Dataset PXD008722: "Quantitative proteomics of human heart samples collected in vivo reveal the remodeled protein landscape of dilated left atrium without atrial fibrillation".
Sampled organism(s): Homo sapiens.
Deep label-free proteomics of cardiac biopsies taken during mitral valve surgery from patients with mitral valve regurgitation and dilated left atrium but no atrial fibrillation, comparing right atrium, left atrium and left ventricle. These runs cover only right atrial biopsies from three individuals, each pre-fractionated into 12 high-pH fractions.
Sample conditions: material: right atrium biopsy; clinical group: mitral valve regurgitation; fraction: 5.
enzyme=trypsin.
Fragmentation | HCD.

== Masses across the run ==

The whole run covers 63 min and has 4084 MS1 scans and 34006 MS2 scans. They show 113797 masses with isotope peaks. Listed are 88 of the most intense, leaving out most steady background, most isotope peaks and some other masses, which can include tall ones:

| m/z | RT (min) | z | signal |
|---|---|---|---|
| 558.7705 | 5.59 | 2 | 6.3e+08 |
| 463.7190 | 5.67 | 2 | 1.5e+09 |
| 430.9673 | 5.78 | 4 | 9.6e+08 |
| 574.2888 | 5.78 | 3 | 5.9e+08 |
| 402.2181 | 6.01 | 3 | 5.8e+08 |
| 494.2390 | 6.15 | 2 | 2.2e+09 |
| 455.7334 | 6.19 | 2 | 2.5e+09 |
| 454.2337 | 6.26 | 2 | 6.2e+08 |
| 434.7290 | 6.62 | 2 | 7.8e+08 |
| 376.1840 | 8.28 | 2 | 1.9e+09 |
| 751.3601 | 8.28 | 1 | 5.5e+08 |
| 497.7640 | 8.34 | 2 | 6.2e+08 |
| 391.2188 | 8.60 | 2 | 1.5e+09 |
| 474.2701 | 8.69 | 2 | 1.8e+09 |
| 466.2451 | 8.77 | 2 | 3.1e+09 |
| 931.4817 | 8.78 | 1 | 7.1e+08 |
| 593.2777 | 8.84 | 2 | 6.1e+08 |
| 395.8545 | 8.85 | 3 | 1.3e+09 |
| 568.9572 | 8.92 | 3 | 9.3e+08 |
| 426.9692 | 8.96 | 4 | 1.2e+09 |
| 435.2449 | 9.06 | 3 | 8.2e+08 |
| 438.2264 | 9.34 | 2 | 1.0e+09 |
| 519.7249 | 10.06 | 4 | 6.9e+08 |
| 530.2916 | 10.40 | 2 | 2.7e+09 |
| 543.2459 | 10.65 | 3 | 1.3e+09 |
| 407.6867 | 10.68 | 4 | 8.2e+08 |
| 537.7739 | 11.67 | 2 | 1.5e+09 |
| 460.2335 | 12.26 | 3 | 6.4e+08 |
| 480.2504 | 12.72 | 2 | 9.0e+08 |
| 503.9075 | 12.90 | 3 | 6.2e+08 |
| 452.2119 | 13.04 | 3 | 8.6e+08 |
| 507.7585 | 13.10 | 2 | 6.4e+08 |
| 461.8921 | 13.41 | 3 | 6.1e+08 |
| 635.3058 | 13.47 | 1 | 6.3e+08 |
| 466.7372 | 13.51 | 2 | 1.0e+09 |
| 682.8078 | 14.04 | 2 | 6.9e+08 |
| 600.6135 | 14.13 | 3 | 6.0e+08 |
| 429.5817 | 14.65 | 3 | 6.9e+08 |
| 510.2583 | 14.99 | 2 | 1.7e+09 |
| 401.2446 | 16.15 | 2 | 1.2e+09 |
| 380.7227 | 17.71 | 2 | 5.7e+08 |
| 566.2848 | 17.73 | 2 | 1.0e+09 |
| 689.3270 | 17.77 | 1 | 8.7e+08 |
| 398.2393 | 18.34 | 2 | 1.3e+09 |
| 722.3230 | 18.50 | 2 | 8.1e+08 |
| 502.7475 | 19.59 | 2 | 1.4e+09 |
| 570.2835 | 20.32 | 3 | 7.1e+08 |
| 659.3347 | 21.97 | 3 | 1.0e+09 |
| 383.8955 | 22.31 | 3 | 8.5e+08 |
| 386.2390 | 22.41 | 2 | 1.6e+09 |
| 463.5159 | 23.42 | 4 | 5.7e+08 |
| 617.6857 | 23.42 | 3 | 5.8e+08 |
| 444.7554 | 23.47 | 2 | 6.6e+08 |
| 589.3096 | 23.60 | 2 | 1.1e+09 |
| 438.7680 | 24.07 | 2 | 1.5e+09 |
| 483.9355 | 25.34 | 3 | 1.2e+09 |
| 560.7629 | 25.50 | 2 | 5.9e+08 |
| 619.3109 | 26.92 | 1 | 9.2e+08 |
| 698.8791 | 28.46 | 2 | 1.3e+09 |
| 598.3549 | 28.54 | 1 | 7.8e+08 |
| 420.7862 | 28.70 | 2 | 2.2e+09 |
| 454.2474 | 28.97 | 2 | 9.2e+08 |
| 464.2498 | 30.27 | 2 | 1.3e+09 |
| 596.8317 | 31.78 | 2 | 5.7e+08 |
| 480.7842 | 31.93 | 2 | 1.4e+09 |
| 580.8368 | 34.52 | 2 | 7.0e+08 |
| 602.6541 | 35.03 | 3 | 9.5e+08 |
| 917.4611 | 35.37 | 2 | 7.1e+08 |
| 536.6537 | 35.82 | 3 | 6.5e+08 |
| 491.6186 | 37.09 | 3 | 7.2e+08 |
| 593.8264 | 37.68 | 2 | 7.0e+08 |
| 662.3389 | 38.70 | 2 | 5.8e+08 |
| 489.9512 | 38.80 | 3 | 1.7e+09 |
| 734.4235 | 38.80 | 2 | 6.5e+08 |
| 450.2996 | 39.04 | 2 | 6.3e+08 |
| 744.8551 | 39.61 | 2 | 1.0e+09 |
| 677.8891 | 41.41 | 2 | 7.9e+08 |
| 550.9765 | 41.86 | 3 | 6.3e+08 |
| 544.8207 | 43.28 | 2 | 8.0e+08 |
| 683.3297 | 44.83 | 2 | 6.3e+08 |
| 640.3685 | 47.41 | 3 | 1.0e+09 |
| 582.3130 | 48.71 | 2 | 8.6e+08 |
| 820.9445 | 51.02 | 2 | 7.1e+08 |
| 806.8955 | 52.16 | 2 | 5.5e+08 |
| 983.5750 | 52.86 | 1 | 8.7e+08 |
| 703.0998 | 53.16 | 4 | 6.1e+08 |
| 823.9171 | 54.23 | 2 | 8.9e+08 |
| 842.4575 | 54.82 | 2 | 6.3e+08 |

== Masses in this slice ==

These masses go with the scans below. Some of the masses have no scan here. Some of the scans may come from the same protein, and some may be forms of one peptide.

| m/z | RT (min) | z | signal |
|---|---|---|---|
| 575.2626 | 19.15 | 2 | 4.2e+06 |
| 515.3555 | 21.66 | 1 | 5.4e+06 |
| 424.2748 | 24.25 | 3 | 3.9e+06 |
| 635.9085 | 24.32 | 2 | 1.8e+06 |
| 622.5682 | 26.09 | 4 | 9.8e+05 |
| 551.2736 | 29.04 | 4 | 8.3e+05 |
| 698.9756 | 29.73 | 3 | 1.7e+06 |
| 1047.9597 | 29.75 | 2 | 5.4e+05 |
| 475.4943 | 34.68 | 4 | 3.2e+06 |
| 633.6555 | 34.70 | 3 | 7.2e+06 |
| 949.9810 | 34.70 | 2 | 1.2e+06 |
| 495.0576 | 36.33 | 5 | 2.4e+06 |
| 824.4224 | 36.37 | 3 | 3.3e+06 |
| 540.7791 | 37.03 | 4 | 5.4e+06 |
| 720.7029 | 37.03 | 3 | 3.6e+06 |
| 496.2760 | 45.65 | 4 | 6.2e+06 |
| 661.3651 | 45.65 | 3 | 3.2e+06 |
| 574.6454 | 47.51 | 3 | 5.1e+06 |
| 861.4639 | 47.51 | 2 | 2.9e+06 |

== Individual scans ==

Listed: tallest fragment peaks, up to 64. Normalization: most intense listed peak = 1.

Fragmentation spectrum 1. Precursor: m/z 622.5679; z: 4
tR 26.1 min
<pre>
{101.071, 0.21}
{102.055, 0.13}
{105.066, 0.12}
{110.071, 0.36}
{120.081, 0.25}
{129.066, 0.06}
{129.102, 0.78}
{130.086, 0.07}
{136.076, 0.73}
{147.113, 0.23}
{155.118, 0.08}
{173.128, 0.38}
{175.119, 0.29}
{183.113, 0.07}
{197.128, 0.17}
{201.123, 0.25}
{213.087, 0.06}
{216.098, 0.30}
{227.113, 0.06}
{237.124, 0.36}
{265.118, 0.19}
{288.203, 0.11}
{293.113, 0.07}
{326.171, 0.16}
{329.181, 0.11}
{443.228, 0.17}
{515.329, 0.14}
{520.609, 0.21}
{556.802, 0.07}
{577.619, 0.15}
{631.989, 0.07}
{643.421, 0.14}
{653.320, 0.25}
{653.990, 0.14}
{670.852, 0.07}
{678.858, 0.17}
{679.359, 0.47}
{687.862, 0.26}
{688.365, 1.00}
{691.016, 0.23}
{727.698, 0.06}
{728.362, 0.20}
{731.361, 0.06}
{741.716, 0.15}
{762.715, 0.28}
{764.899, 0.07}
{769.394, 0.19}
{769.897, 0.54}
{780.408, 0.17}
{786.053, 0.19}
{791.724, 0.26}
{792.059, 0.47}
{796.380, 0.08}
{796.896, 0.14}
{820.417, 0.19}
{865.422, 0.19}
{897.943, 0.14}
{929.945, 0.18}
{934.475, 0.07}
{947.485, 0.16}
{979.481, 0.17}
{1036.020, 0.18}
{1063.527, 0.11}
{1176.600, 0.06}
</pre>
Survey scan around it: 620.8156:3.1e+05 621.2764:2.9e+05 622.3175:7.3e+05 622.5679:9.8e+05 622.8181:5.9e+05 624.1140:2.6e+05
Ions assigned: 175.119 -> y(1)+, 288.203 -> y(2)+, 934.475 -> y(7)+, 1063.527 -> y(8)+, 1176.600 -> y(9)+, 796.896 -> y(12)++, 865.422 -> y(13)++, 929.945 -> y(14)++, 979.481 -> y(15)++, 653.320 -> y(15)+++, 1036.020 -> y(16)++, 691.016 -> y(16)+++, 762.715 -> y(18)+++, 791.724 -> y(19)+++, 201.123 -> b(2)+, 764.899 -> y(12)-CH4SO++, 897.943 -> y(14)-CH4SO++, 947.485 -> y(15)-CH4SO++, 183.113 -> b(2)-H2O+, 173.128 -> a(2)+, 329.181 -> int SQL, 101.071 -> Imm-Q, 102.055 -> Imm-E, 110.071 -> Imm-H, 792.059 -> y(19)+++ isotope
Peptide call: LSSQLVEHC[+57.0215]QKLEEQM[+15.9949]NKLR as its M+1 isotope (confidence 0.99)
Protein: Dystrophin (DMD, P11532)

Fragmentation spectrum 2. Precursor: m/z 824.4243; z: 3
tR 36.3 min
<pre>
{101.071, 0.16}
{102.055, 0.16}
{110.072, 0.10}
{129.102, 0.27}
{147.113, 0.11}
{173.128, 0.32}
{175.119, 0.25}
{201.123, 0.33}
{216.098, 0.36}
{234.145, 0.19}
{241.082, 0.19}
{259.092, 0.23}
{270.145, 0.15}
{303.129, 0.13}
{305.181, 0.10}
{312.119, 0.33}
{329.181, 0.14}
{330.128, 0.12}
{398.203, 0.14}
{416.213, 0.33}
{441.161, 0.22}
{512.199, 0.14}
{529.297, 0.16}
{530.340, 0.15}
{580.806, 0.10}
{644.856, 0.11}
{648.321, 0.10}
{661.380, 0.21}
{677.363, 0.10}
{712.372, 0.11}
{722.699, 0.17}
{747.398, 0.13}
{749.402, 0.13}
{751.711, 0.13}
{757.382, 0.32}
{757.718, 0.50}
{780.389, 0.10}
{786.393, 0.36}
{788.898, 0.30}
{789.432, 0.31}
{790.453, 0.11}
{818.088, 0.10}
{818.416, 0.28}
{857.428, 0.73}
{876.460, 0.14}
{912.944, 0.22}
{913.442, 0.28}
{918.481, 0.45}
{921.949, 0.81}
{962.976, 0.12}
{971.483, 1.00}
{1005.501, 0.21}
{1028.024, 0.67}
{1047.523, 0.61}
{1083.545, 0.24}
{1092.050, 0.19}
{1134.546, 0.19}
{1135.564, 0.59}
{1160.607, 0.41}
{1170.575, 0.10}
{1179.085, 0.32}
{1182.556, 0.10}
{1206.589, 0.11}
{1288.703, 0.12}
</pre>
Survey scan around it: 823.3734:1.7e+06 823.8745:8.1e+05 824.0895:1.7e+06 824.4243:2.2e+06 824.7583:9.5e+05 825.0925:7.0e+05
Ions assigned: 175.119 -> y(1)+, 530.340 -> y(4)+, 661.380 -> y(5)+, 789.432 -> y(6)+, 918.481 -> y(7)+, 1047.523 -> y(8)+, 1160.607 -> y(9)+, 580.806 -> y(9)++, 1288.703 -> y(10)+, 644.856 -> y(10)++, 788.898 -> y(12)++, 857.428 -> y(13)++, 921.949 -> y(14)++, 971.483 -> y(15)++, 1028.024 -> y(16)++, 1135.564 -> y(18)++, 757.382 -> y(18)+++, 1179.085 -> y(19)++, 786.393 -> y(19)+++, 201.123 -> b(2)+, 416.213 -> b(4)+, 529.297 -> b(5)+, 1182.556 -> b(10)+, 712.372 -> b(12)++, 780.389 -> y(12)-NH3++, 912.944 -> y(14)-H2O++, 913.442 -> y(14)-NH3++, 962.976 -> y(15)-NH3++, 1083.545 -> y(17)-NH3++, 1170.575 -> y(19)-NH3++, 270.145 -> b(3)-H2O+, 398.203 -> b(4)-H2O+, 876.460 -> b(8)-H2O+, 173.128 -> a(2)+, 818.088 -> parent-H2O+++, 818.416 -> parent-NH3+++, 216.098 -> int SQ, 241.082 -> int EE-H2O, 259.092 -> int EE, 303.129 -> int SSQ, 329.181 -> int SQL, 101.071 -> Imm-Q, 102.055 -> Imm-E, 110.072 -> Imm-H, 757.718 -> y(18)+++ isotope
Peptide call: LSSQLVEHC[+57.0215]QKLEEQMNKLR as its M+1 isotope (confidence 0.99)
Protein: Dystrophin (DMD, P11532)

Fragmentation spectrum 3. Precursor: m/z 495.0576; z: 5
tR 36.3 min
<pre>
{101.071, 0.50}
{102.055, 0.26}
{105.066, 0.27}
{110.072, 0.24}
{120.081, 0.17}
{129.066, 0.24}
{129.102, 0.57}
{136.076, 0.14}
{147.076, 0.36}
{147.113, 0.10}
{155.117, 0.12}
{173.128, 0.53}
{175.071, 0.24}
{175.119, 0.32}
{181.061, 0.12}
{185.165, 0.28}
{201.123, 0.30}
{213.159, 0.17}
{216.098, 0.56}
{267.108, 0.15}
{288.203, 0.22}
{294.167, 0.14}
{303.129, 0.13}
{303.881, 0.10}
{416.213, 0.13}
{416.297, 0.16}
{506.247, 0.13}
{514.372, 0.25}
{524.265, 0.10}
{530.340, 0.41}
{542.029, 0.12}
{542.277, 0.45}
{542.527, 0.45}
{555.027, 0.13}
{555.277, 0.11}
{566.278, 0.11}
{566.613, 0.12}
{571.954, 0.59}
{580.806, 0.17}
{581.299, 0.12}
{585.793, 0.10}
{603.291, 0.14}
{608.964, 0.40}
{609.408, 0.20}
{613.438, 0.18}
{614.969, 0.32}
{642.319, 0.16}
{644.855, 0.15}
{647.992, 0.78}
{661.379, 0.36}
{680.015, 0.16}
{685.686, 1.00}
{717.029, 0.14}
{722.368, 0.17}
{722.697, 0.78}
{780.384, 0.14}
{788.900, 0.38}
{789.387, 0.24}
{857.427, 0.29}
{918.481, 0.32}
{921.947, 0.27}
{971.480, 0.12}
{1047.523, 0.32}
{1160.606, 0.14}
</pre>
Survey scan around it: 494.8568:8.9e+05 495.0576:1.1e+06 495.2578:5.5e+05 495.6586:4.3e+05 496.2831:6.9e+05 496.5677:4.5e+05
Ions assigned: 175.119 -> y(1)+, 288.203 -> y(2)+, 416.297 -> y(3)+, 530.340 -> y(4)+, 661.379 -> y(5)+, 918.481 -> y(7)+, 1047.523 -> y(8)+, 524.265 -> y(8)++, 1160.606 -> y(9)+, 580.806 -> y(9)++, 644.855 -> y(10)++, 788.900 -> y(12)++, 857.427 -> y(13)++, 571.954 -> y(13)+++, 921.947 -> y(14)++, 614.969 -> y(14)+++, 971.480 -> y(15)++, 647.992 -> y(15)+++, 685.686 -> y(16)+++, 201.123 -> b(2)+, 416.213 -> b(4)+, 780.384 -> y(12)-NH3++, 173.128 -> a(2)+, 147.076 -> int SS-CO, 175.071 -> int SS, 185.165 -> int LV-CO, 213.159 -> int LV, 216.098 -> int SQ, 267.108 -> int EH, 303.129 -> int SSQ, 101.071 -> Imm-Q, 102.055 -> Imm-E, 110.072 -> Imm-H
Peptide call: LSSQLVEHC[+57.0215]QKLEEQMNKLR as its M+1 isotope (confidence 0.99)
Protein: Dystrophin (DMD, P11532)

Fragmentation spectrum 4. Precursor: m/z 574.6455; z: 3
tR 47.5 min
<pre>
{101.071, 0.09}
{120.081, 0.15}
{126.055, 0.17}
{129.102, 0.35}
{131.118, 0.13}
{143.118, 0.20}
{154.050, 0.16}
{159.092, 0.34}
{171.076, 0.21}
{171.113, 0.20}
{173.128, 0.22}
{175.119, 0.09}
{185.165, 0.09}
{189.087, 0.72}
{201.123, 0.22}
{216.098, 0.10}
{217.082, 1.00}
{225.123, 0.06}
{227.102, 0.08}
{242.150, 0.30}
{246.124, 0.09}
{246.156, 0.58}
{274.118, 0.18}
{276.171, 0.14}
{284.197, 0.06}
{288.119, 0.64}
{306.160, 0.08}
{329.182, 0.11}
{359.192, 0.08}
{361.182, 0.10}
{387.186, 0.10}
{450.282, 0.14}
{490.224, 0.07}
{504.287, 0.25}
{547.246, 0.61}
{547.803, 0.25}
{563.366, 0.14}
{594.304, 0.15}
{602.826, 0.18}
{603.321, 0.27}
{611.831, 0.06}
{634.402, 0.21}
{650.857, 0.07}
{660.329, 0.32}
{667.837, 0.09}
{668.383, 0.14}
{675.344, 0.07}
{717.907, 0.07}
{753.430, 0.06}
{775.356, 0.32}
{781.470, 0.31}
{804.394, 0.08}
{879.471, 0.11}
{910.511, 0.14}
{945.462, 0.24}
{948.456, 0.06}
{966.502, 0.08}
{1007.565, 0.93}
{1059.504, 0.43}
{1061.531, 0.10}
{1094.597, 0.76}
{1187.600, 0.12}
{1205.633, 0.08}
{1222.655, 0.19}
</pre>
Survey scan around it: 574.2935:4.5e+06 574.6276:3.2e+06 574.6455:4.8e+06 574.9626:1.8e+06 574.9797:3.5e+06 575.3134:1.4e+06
Ions assigned: 450.282 -> y(3)+, 563.366 -> y(4)+, 634.402 -> y(5)+, 781.470 -> y(6)+, 910.511 -> y(7)+, 1007.565 -> y(8)+, 504.287 -> y(8)++, 1094.597 -> y(9)+, 547.803 -> y(9)++, 1222.655 -> y(10)+, 611.831 -> y(10)++, 717.907 -> y(12)++, 753.430 -> y(13)++, 217.082 -> b(2)+, 288.119 -> b(3)+, 387.186 -> b(4)+, 129.102 -> y(1)-H2O+, 1205.633 -> y(10)-NH3+, 602.826 -> y(10)-H2O++, 603.321 -> y(10)-NH3++, 189.087 -> a(2)+, 359.192 -> a(4)+, 143.118 -> int AV-CO, 171.113 -> int AV, 216.098 -> int QS, 227.102 -> int PE, 242.150 -> int LQ, 284.197 -> int AVL, 329.182 -> int LQS, 101.071 -> Imm-Q, 120.081 -> Imm-F
Peptide call: SEAVLQSPEFAIFRK (confidence 0.99)
Protein: Dystrophin (DMD, P11532)
Likely interfering peptide: ISWFKNGLDLGEDAR, 3+, precursor 574.29. Ions: 175.119 -> y(1)+, 201.123 -> b(2)+, 246.156 -> y(2)+, 361.182 -> y(3)+, 490.224 -> y(4)+, 547.246 -> y(5)+, 660.329 -> y(6)+, 775.356 -> y(7)+, 945.462 -> y(9)+, 1059.504 -> y(10)+, 1187.600 -> y(11)+

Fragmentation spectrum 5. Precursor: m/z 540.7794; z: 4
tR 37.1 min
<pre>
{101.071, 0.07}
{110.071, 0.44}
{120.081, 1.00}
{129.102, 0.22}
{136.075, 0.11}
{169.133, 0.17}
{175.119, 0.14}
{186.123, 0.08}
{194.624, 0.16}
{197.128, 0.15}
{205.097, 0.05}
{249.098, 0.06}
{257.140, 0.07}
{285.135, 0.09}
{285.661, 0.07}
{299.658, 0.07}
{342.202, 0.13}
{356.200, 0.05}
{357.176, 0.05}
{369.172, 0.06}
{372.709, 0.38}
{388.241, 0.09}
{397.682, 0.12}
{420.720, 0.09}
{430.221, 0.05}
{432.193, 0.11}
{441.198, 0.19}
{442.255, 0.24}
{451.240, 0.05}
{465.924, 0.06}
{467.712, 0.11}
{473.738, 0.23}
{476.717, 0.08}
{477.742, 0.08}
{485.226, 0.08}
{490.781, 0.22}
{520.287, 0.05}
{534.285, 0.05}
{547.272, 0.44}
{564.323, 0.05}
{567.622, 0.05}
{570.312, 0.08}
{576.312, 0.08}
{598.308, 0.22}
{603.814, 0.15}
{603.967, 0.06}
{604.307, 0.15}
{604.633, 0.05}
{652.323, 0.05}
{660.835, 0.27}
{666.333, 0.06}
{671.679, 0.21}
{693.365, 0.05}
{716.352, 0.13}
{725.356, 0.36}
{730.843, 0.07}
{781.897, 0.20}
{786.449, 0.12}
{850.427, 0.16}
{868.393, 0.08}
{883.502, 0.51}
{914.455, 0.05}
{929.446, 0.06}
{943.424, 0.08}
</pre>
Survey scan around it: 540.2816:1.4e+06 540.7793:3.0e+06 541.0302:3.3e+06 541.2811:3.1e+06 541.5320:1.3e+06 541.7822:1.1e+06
Ions assigned: 175.119 -> y(1)+, 388.241 -> y(3)+, 194.624 -> y(3)++, 372.709 -> y(6)++, 430.221 -> y(7)++, 473.738 -> y(8)++, 547.272 -> y(9)++, 603.814 -> y(10)++, 660.835 -> y(11)++, 725.356 -> y(12)++, 781.897 -> y(13)++, 850.427 -> y(14)++, 914.455 -> y(15)++, 671.679 -> y(17)+++, 205.097 -> b(2)+, 598.308 -> b(5)+, 299.658 -> b(5)++, 356.200 -> b(6)++, 420.720 -> b(7)++, 477.742 -> b(8)++, 534.285 -> b(9)++, 929.446 -> y(8)-NH3+, 652.323 -> y(11)-NH3++, 716.352 -> y(12)-H2O++, 570.312 -> a(5)+, 186.123 -> int GK, 357.176 -> int IEN, 451.240 -> int GKQH, 101.071 -> Imm-Q, 110.071 -> Imm-H, 120.081 -> Imm-F
Peptide call: FGKQHIENLFSDLQDGRR (confidence 0.99)
Protein: Dystrophin (DMD, P11532)

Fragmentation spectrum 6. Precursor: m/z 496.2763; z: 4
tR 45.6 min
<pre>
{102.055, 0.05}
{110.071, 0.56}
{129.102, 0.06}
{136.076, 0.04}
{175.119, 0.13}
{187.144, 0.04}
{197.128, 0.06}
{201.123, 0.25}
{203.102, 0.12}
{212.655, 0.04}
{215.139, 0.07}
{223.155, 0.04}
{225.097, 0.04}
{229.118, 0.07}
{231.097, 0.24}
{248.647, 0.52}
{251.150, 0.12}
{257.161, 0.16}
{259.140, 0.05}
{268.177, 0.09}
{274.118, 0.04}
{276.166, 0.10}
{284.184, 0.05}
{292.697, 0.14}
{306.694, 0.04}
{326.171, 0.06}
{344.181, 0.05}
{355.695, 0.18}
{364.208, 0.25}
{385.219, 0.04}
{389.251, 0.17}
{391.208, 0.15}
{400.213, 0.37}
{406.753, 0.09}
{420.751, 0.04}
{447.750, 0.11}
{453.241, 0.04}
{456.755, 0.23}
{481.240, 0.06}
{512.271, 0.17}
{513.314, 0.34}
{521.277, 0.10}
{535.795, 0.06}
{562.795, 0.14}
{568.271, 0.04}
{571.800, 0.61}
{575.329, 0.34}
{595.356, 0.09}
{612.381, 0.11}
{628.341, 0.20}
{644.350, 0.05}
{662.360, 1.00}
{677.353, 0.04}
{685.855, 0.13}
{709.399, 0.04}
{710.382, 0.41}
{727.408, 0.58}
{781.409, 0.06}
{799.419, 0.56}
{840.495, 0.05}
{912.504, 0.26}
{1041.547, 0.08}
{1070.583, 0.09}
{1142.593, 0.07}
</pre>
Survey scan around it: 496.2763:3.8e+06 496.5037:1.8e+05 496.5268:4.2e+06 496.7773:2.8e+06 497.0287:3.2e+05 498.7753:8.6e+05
Ions assigned: 175.119 -> y(1)+, 276.166 -> y(2)+, 389.251 -> y(3)+, 575.329 -> y(4)+, 662.360 -> y(5)+, 799.419 -> y(6)+, 400.213 -> y(6)++, 912.504 -> y(7)+, 456.755 -> y(7)++, 1041.547 -> y(8)+, 521.277 -> y(8)++, 1142.593 -> y(9)+, 571.800 -> y(9)++, 628.341 -> y(10)++, 685.855 -> y(11)++, 513.314 -> b(4)+, 257.161 -> b(4)++, 612.381 -> b(5)+, 306.694 -> b(5)++, 727.408 -> b(6)+, 364.208 -> b(6)++, 840.495 -> b(7)+, 420.751 -> b(7)++, 1070.583 -> b(9)+, 535.795 -> b(9)++, 259.140 -> y(2)-NH3+, 644.350 -> y(5)-H2O+, 781.409 -> y(6)-H2O+, 391.208 -> y(6)-H2O++, 447.750 -> y(7)-H2O++, 512.271 -> y(8)-H2O++, 562.795 -> y(9)-H2O++, 268.177 -> b(2)-NH3+, 248.647 -> b(4)-NH3++, 595.356 -> b(5)-NH3+, 709.399 -> b(6)-H2O+, 710.382 -> b(6)-NH3+, 355.695 -> b(6)-NH3++, 187.144 -> int IT-CO, 197.128 -> int IT-H2O, 201.123 -> int LD-CO, 203.102 -> int TE-CO, 215.139 -> int IT, 223.155 -> int LH-CO, 225.097 -> int HS, 229.118 -> int LD, 231.097 -> int TE, 251.150 -> int LH, 274.118 -> int SW, 326.171 -> int ITE-H2O, 344.181 -> int ITE, 385.219 -> int RLD, 481.240 -> int TELH, 102.055 -> Imm-E, 110.071 -> Imm-H
Peptide call: KRLDVDITELHSWITR (confidence 0.99)
Protein: Dystrophin (DMD, P11532)

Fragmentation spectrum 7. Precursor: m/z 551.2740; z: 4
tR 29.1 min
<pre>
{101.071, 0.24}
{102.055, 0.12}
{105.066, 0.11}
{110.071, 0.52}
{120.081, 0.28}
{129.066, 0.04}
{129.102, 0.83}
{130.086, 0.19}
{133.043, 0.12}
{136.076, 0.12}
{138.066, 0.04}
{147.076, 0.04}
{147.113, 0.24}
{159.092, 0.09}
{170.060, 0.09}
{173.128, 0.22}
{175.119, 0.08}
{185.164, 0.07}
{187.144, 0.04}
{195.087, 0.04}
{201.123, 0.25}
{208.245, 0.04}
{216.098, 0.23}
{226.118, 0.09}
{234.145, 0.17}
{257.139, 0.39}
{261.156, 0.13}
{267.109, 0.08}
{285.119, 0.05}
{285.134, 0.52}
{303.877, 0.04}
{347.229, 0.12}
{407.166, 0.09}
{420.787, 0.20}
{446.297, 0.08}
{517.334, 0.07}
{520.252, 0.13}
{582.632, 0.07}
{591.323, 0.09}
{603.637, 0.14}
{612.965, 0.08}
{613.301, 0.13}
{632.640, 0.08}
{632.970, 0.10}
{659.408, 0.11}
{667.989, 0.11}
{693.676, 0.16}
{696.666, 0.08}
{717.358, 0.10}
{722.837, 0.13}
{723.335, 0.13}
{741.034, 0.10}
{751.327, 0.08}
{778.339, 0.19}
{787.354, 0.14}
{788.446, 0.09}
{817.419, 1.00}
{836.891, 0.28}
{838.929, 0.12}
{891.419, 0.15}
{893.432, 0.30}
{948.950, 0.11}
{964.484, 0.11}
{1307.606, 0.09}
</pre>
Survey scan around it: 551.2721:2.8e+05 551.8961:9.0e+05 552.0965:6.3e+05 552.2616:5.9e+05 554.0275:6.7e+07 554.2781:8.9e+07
Ions assigned: 147.113 -> y(1)+, 261.156 -> y(2)+, 520.252 -> y(4)+, 778.339 -> y(6)+, 891.419 -> y(7)+, 1307.606 -> y(10)+, 722.837 -> y(11)++, 787.354 -> y(12)++, 836.891 -> y(13)++, 893.432 -> y(14)++, 696.666 -> y(17)+++, 201.123 -> b(2)+, 129.102 -> y(1)-H2O+, 130.086 -> y(1)-NH3+, 948.950 -> y(15)-NH3++, 173.128 -> a(2)+, 101.071 -> Imm-Q, 102.055 -> Imm-E, 110.071 -> Imm-H, 133.043 -> Imm-C(cam), 723.335 -> y(11)++ isotope
Peptide call: LSSQLVEHC[+57.0215]QKLEEQMNK as its M+1 isotope (confidence 0.99)
Protein: Dystrophin (DMD, P11532)

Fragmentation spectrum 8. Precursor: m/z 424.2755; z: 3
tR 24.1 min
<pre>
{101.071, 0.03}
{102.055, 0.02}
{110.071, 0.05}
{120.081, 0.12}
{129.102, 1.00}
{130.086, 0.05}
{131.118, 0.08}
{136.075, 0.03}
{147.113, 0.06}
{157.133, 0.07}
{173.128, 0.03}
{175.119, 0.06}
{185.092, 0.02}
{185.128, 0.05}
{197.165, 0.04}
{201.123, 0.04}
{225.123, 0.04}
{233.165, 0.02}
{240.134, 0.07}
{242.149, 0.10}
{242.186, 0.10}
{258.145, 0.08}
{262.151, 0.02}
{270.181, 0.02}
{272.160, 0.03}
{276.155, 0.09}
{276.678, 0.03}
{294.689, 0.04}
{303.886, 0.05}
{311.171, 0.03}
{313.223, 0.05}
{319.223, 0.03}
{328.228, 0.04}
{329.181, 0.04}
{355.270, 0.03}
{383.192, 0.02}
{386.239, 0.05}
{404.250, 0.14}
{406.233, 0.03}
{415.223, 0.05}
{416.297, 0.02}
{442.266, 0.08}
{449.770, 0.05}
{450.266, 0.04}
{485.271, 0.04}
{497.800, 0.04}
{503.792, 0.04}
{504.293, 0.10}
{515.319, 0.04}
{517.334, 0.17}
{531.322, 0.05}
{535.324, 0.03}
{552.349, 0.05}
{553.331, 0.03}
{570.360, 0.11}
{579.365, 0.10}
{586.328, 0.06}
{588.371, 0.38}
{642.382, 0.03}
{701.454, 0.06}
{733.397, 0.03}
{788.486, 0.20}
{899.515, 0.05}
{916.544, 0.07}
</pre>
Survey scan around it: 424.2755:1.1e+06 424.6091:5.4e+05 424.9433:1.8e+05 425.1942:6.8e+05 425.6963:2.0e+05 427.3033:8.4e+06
Ions assigned: 147.113 -> y(1)+, 276.155 -> y(2)+, 404.250 -> y(3)+, 517.334 -> y(4)+, 588.371 -> y(5)+, 294.689 -> y(5)++, 701.454 -> y(6)+, 788.486 -> y(7)+, 916.544 -> y(8)+, 515.319 -> y(9)++, 579.365 -> y(10)++, 242.186 -> b(2)+, 355.270 -> b(3)+, 570.360 -> b(5)+, 129.102 -> y(1)-H2O+, 130.086 -> y(1)-NH3+, 258.145 -> y(2)-H2O+, 386.239 -> y(3)-H2O+, 899.515 -> y(8)-NH3+, 449.770 -> y(8)-H2O++, 450.266 -> y(8)-NH3++, 233.165 -> b(4)-H2O++, 552.349 -> b(5)-H2O+, 553.331 -> b(5)-NH3+, 276.678 -> b(5)-H2O++, 157.133 -> int IA-CO, 173.128 -> int SI-CO, 185.128 -> int IA, 201.123 -> int SI, 242.149 -> int IQ, 272.160 -> int SIA, 311.171 -> int IQS-H2O, 313.223 -> int ALK, 329.181 -> int IQS, 442.266 -> int IQSI, 101.071 -> Imm-Q, 102.055 -> Imm-E
Peptide call: LKIQSIALKEK (confidence 0.99)
Protein: Dystrophin (DMD, P11532)

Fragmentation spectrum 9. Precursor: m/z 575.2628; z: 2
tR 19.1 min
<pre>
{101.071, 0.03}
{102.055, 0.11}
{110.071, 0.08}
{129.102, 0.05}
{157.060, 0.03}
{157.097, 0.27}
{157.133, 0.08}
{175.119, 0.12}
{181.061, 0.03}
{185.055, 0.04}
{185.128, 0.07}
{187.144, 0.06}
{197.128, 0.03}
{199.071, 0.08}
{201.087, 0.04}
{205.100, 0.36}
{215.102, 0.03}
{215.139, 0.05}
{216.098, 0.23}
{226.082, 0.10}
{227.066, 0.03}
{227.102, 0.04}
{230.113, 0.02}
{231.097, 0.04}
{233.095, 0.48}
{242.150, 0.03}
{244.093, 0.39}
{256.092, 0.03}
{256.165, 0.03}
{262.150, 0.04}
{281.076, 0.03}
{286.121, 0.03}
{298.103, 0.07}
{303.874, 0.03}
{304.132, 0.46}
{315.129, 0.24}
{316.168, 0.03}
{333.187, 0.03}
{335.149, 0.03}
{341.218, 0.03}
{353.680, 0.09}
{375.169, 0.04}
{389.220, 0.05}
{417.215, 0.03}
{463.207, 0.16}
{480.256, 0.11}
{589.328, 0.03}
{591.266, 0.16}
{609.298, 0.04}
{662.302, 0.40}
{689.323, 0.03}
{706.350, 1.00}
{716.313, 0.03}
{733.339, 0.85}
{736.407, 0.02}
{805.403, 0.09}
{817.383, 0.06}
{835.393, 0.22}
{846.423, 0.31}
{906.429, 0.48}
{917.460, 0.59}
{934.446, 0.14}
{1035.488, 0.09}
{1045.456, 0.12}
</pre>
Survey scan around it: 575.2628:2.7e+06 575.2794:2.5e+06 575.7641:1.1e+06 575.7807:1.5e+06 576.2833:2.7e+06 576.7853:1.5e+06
Ions assigned: 175.119 -> y(1)+, 262.150 -> y(2)+, 333.187 -> y(3)+, 480.256 -> y(4)+, 609.298 -> y(5)+, 706.350 -> y(6)+, 353.680 -> y(6)++, 835.393 -> y(7)+, 906.429 -> y(8)+, 244.093 -> b(2)+, 315.129 -> b(3)+, 689.323 -> y(6)-NH3+, 817.383 -> y(7)-H2O+, 226.082 -> b(2)-H2O+, 227.066 -> b(2)-NH3+, 298.103 -> b(3)-NH3+, 216.098 -> a(2)+, 102.055 -> Imm-E
Peptide call: NEAEPEFASR (confidence 0.99)
Protein: Dystrophin (DMD, P11532)

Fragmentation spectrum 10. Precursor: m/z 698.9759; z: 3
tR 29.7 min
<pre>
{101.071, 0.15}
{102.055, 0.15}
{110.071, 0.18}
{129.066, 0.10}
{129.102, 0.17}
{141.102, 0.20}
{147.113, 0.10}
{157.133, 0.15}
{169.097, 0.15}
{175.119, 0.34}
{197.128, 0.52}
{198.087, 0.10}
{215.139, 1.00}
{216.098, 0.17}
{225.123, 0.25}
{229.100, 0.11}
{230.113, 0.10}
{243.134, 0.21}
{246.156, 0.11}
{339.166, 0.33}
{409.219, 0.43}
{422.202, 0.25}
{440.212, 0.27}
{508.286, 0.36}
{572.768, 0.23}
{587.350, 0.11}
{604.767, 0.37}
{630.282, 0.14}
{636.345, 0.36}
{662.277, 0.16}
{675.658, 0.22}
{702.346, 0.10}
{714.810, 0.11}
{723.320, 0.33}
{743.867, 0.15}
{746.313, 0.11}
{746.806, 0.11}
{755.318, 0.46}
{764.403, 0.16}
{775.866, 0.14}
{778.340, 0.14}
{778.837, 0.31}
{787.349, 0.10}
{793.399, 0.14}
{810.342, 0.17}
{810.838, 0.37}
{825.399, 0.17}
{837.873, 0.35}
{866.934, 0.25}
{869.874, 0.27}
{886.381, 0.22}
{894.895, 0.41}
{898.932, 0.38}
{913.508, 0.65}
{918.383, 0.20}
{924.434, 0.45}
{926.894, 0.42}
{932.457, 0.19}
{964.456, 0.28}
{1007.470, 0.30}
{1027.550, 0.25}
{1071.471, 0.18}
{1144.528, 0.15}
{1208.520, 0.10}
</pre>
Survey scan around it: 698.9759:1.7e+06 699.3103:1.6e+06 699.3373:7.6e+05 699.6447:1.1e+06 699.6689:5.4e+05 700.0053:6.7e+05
Ions assigned: 175.119 -> y(1)+, 246.156 -> y(2)+, 409.219 -> y(3)+, 508.286 -> y(4)+, 636.345 -> y(5)+, 764.403 -> y(6)+, 924.434 -> y(7)+, 1071.471 -> y(8)+, 1208.520 -> y(9)+, 604.767 -> y(9)++, 662.277 -> y(10)++, 755.318 -> y(11)++, 869.874 -> y(13)++, 926.894 -> y(14)++, 243.134 -> b(2)+, 1007.470 -> y(8)-CH4SO+, 1144.528 -> y(9)-CH4SO+, 572.768 -> y(9)-CH4SO++, 630.282 -> y(10)-CH4SO++, 723.320 -> y(11)-CH4SO++, 746.313 -> y(11)-H2O++, 746.806 -> y(11)-NH3++, 810.342 -> y(12)-H2O++, 810.838 -> y(12)-NH3++, 837.873 -> y(13)-CH4SO++, 894.895 -> y(14)-CH4SO++, 918.383 -> y(14)-NH3++, 225.123 -> b(2)-H2O+, 339.166 -> b(3)-H2O+, 440.212 -> b(4)-H2O+, 102.055 -> a(1)+, 215.139 -> a(2)+, 198.087 -> int NT-H2O, 216.098 -> int NT, 230.113 -> int TQ, 101.071 -> Imm-Q, 110.071 -> Imm-H
Peptide call: ELNTQWDHM[+15.9949]C[+57.0215]QQVYAR (confidence 0.99)
Protein: Dystrophin (DMD, P11532)

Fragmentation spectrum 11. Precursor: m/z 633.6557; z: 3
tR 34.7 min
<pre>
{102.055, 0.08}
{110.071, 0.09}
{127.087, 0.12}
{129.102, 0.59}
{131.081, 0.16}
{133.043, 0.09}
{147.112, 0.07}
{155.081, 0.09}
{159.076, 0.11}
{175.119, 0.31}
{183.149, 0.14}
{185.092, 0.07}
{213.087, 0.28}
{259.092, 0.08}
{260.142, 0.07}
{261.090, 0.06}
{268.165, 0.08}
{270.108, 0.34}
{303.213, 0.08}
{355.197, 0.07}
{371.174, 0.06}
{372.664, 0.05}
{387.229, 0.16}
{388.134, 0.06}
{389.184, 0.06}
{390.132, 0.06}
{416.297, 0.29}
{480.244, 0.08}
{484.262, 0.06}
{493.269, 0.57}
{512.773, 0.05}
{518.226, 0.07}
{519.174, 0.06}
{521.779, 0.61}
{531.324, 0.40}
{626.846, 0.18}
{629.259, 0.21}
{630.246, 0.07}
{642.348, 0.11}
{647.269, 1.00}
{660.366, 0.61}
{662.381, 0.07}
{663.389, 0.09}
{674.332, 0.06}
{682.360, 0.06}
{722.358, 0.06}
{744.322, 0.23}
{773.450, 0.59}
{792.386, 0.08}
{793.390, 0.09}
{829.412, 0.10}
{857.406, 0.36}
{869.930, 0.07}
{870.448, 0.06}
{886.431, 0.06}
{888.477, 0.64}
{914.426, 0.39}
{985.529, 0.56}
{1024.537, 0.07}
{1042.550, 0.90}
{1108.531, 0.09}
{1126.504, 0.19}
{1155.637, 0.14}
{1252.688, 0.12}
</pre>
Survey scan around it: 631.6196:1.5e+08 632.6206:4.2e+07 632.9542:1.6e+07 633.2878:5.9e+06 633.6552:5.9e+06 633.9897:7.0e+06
Ions assigned: 175.119 -> y(1)+, 303.213 -> y(2)+, 416.297 -> y(3)+, 531.324 -> y(4)+, 660.366 -> y(5)+, 773.450 -> y(6)+, 387.229 -> y(6)++, 888.477 -> y(7)+, 985.529 -> y(8)+, 493.269 -> y(8)++, 1042.550 -> y(9)+, 521.779 -> y(9)++, 1155.637 -> y(10)+, 1252.688 -> y(11)+, 626.846 -> y(11)++, 260.142 -> b(2)+, 389.184 -> b(3)+, 518.226 -> b(4)+, 647.269 -> b(5)+, 744.322 -> b(6)+, 372.664 -> b(6)++, 857.406 -> b(7)+, 914.426 -> b(8)+, 1126.504 -> b(10)+, 484.262 -> y(8)-H2O++, 1024.537 -> y(9)-H2O+, 512.773 -> y(9)-H2O++, 682.360 -> y(12)-H2O++, 371.174 -> b(3)-H2O+, 629.259 -> b(5)-H2O+, 630.246 -> b(5)-NH3+, 829.412 -> a(7)+, 886.431 -> a(8)+, 127.087 -> int GP-CO, 155.081 -> int GP, 185.092 -> int PD-CO, 213.087 -> int PD, 259.092 -> int EE, 261.090 -> int ME, 268.165 -> int PLG, 270.108 -> int GPD, 388.134 -> int EEE, 390.132 -> int MEE, 480.244 -> int PLGPD, 519.174 -> int MEEE, 102.055 -> Imm-E
Peptide call: KMEEEPLGPDLEDLKR (confidence 0.99)
Protein: Dystrophin (DMD, P11532)

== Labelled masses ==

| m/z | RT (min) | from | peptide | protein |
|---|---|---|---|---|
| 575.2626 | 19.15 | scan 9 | NEAEPEFASR | DMD |
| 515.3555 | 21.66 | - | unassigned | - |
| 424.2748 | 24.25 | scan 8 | LKIQSIALKEK | DMD |
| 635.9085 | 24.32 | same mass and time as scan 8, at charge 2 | LKIQSIALKEK | DMD |
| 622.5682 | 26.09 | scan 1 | LSSQLVEHC[+57.0215]QKLEEQM[+15.9949]NKLR as its M+1 isotope | DMD |
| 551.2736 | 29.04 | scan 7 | LSSQLVEHC[+57.0215]QKLEEQMNK as its M+1 isotope | DMD |
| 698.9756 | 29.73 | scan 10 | ELNTQWDHM[+15.9949]C[+57.0215]QQVYAR | DMD |
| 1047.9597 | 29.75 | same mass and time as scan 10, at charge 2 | ELNTQWDHM[+15.9949]C[+57.0215]QQVYAR | DMD |
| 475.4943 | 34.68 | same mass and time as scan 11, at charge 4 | KMEEEPLGPDLEDLKR | DMD |
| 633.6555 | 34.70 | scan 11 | KMEEEPLGPDLEDLKR | DMD |
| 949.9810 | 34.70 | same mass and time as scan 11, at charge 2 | KMEEEPLGPDLEDLKR | DMD |
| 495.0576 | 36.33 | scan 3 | LSSQLVEHC[+57.0215]QKLEEQMNKLR as its M+1 isotope | DMD |
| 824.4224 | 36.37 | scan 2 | LSSQLVEHC[+57.0215]QKLEEQMNKLR as its M+1 isotope | DMD |
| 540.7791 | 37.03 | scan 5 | FGKQHIENLFSDLQDGRR | DMD |
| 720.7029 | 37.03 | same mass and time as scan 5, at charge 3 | FGKQHIENLFSDLQDGRR | DMD |
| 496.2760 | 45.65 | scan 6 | KRLDVDITELHSWITR | DMD |
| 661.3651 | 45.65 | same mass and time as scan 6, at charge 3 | KRLDVDITELHSWITR | DMD |
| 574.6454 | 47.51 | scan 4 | SEAVLQSPEFAIFRK | DMD |
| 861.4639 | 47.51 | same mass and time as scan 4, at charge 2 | SEAVLQSPEFAIFRK | DMD |

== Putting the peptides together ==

- Scans 1, 2, 3, 4, 5, 6, 7, 8, 9, 10 and 11: 9 peptides of Dystrophin (DMD, P11532). These scans cover residues 32-49, 473-488, 722-752, 890-900, 1032-1051, 1117-1126 and 1133-1148 of its 3685 residues.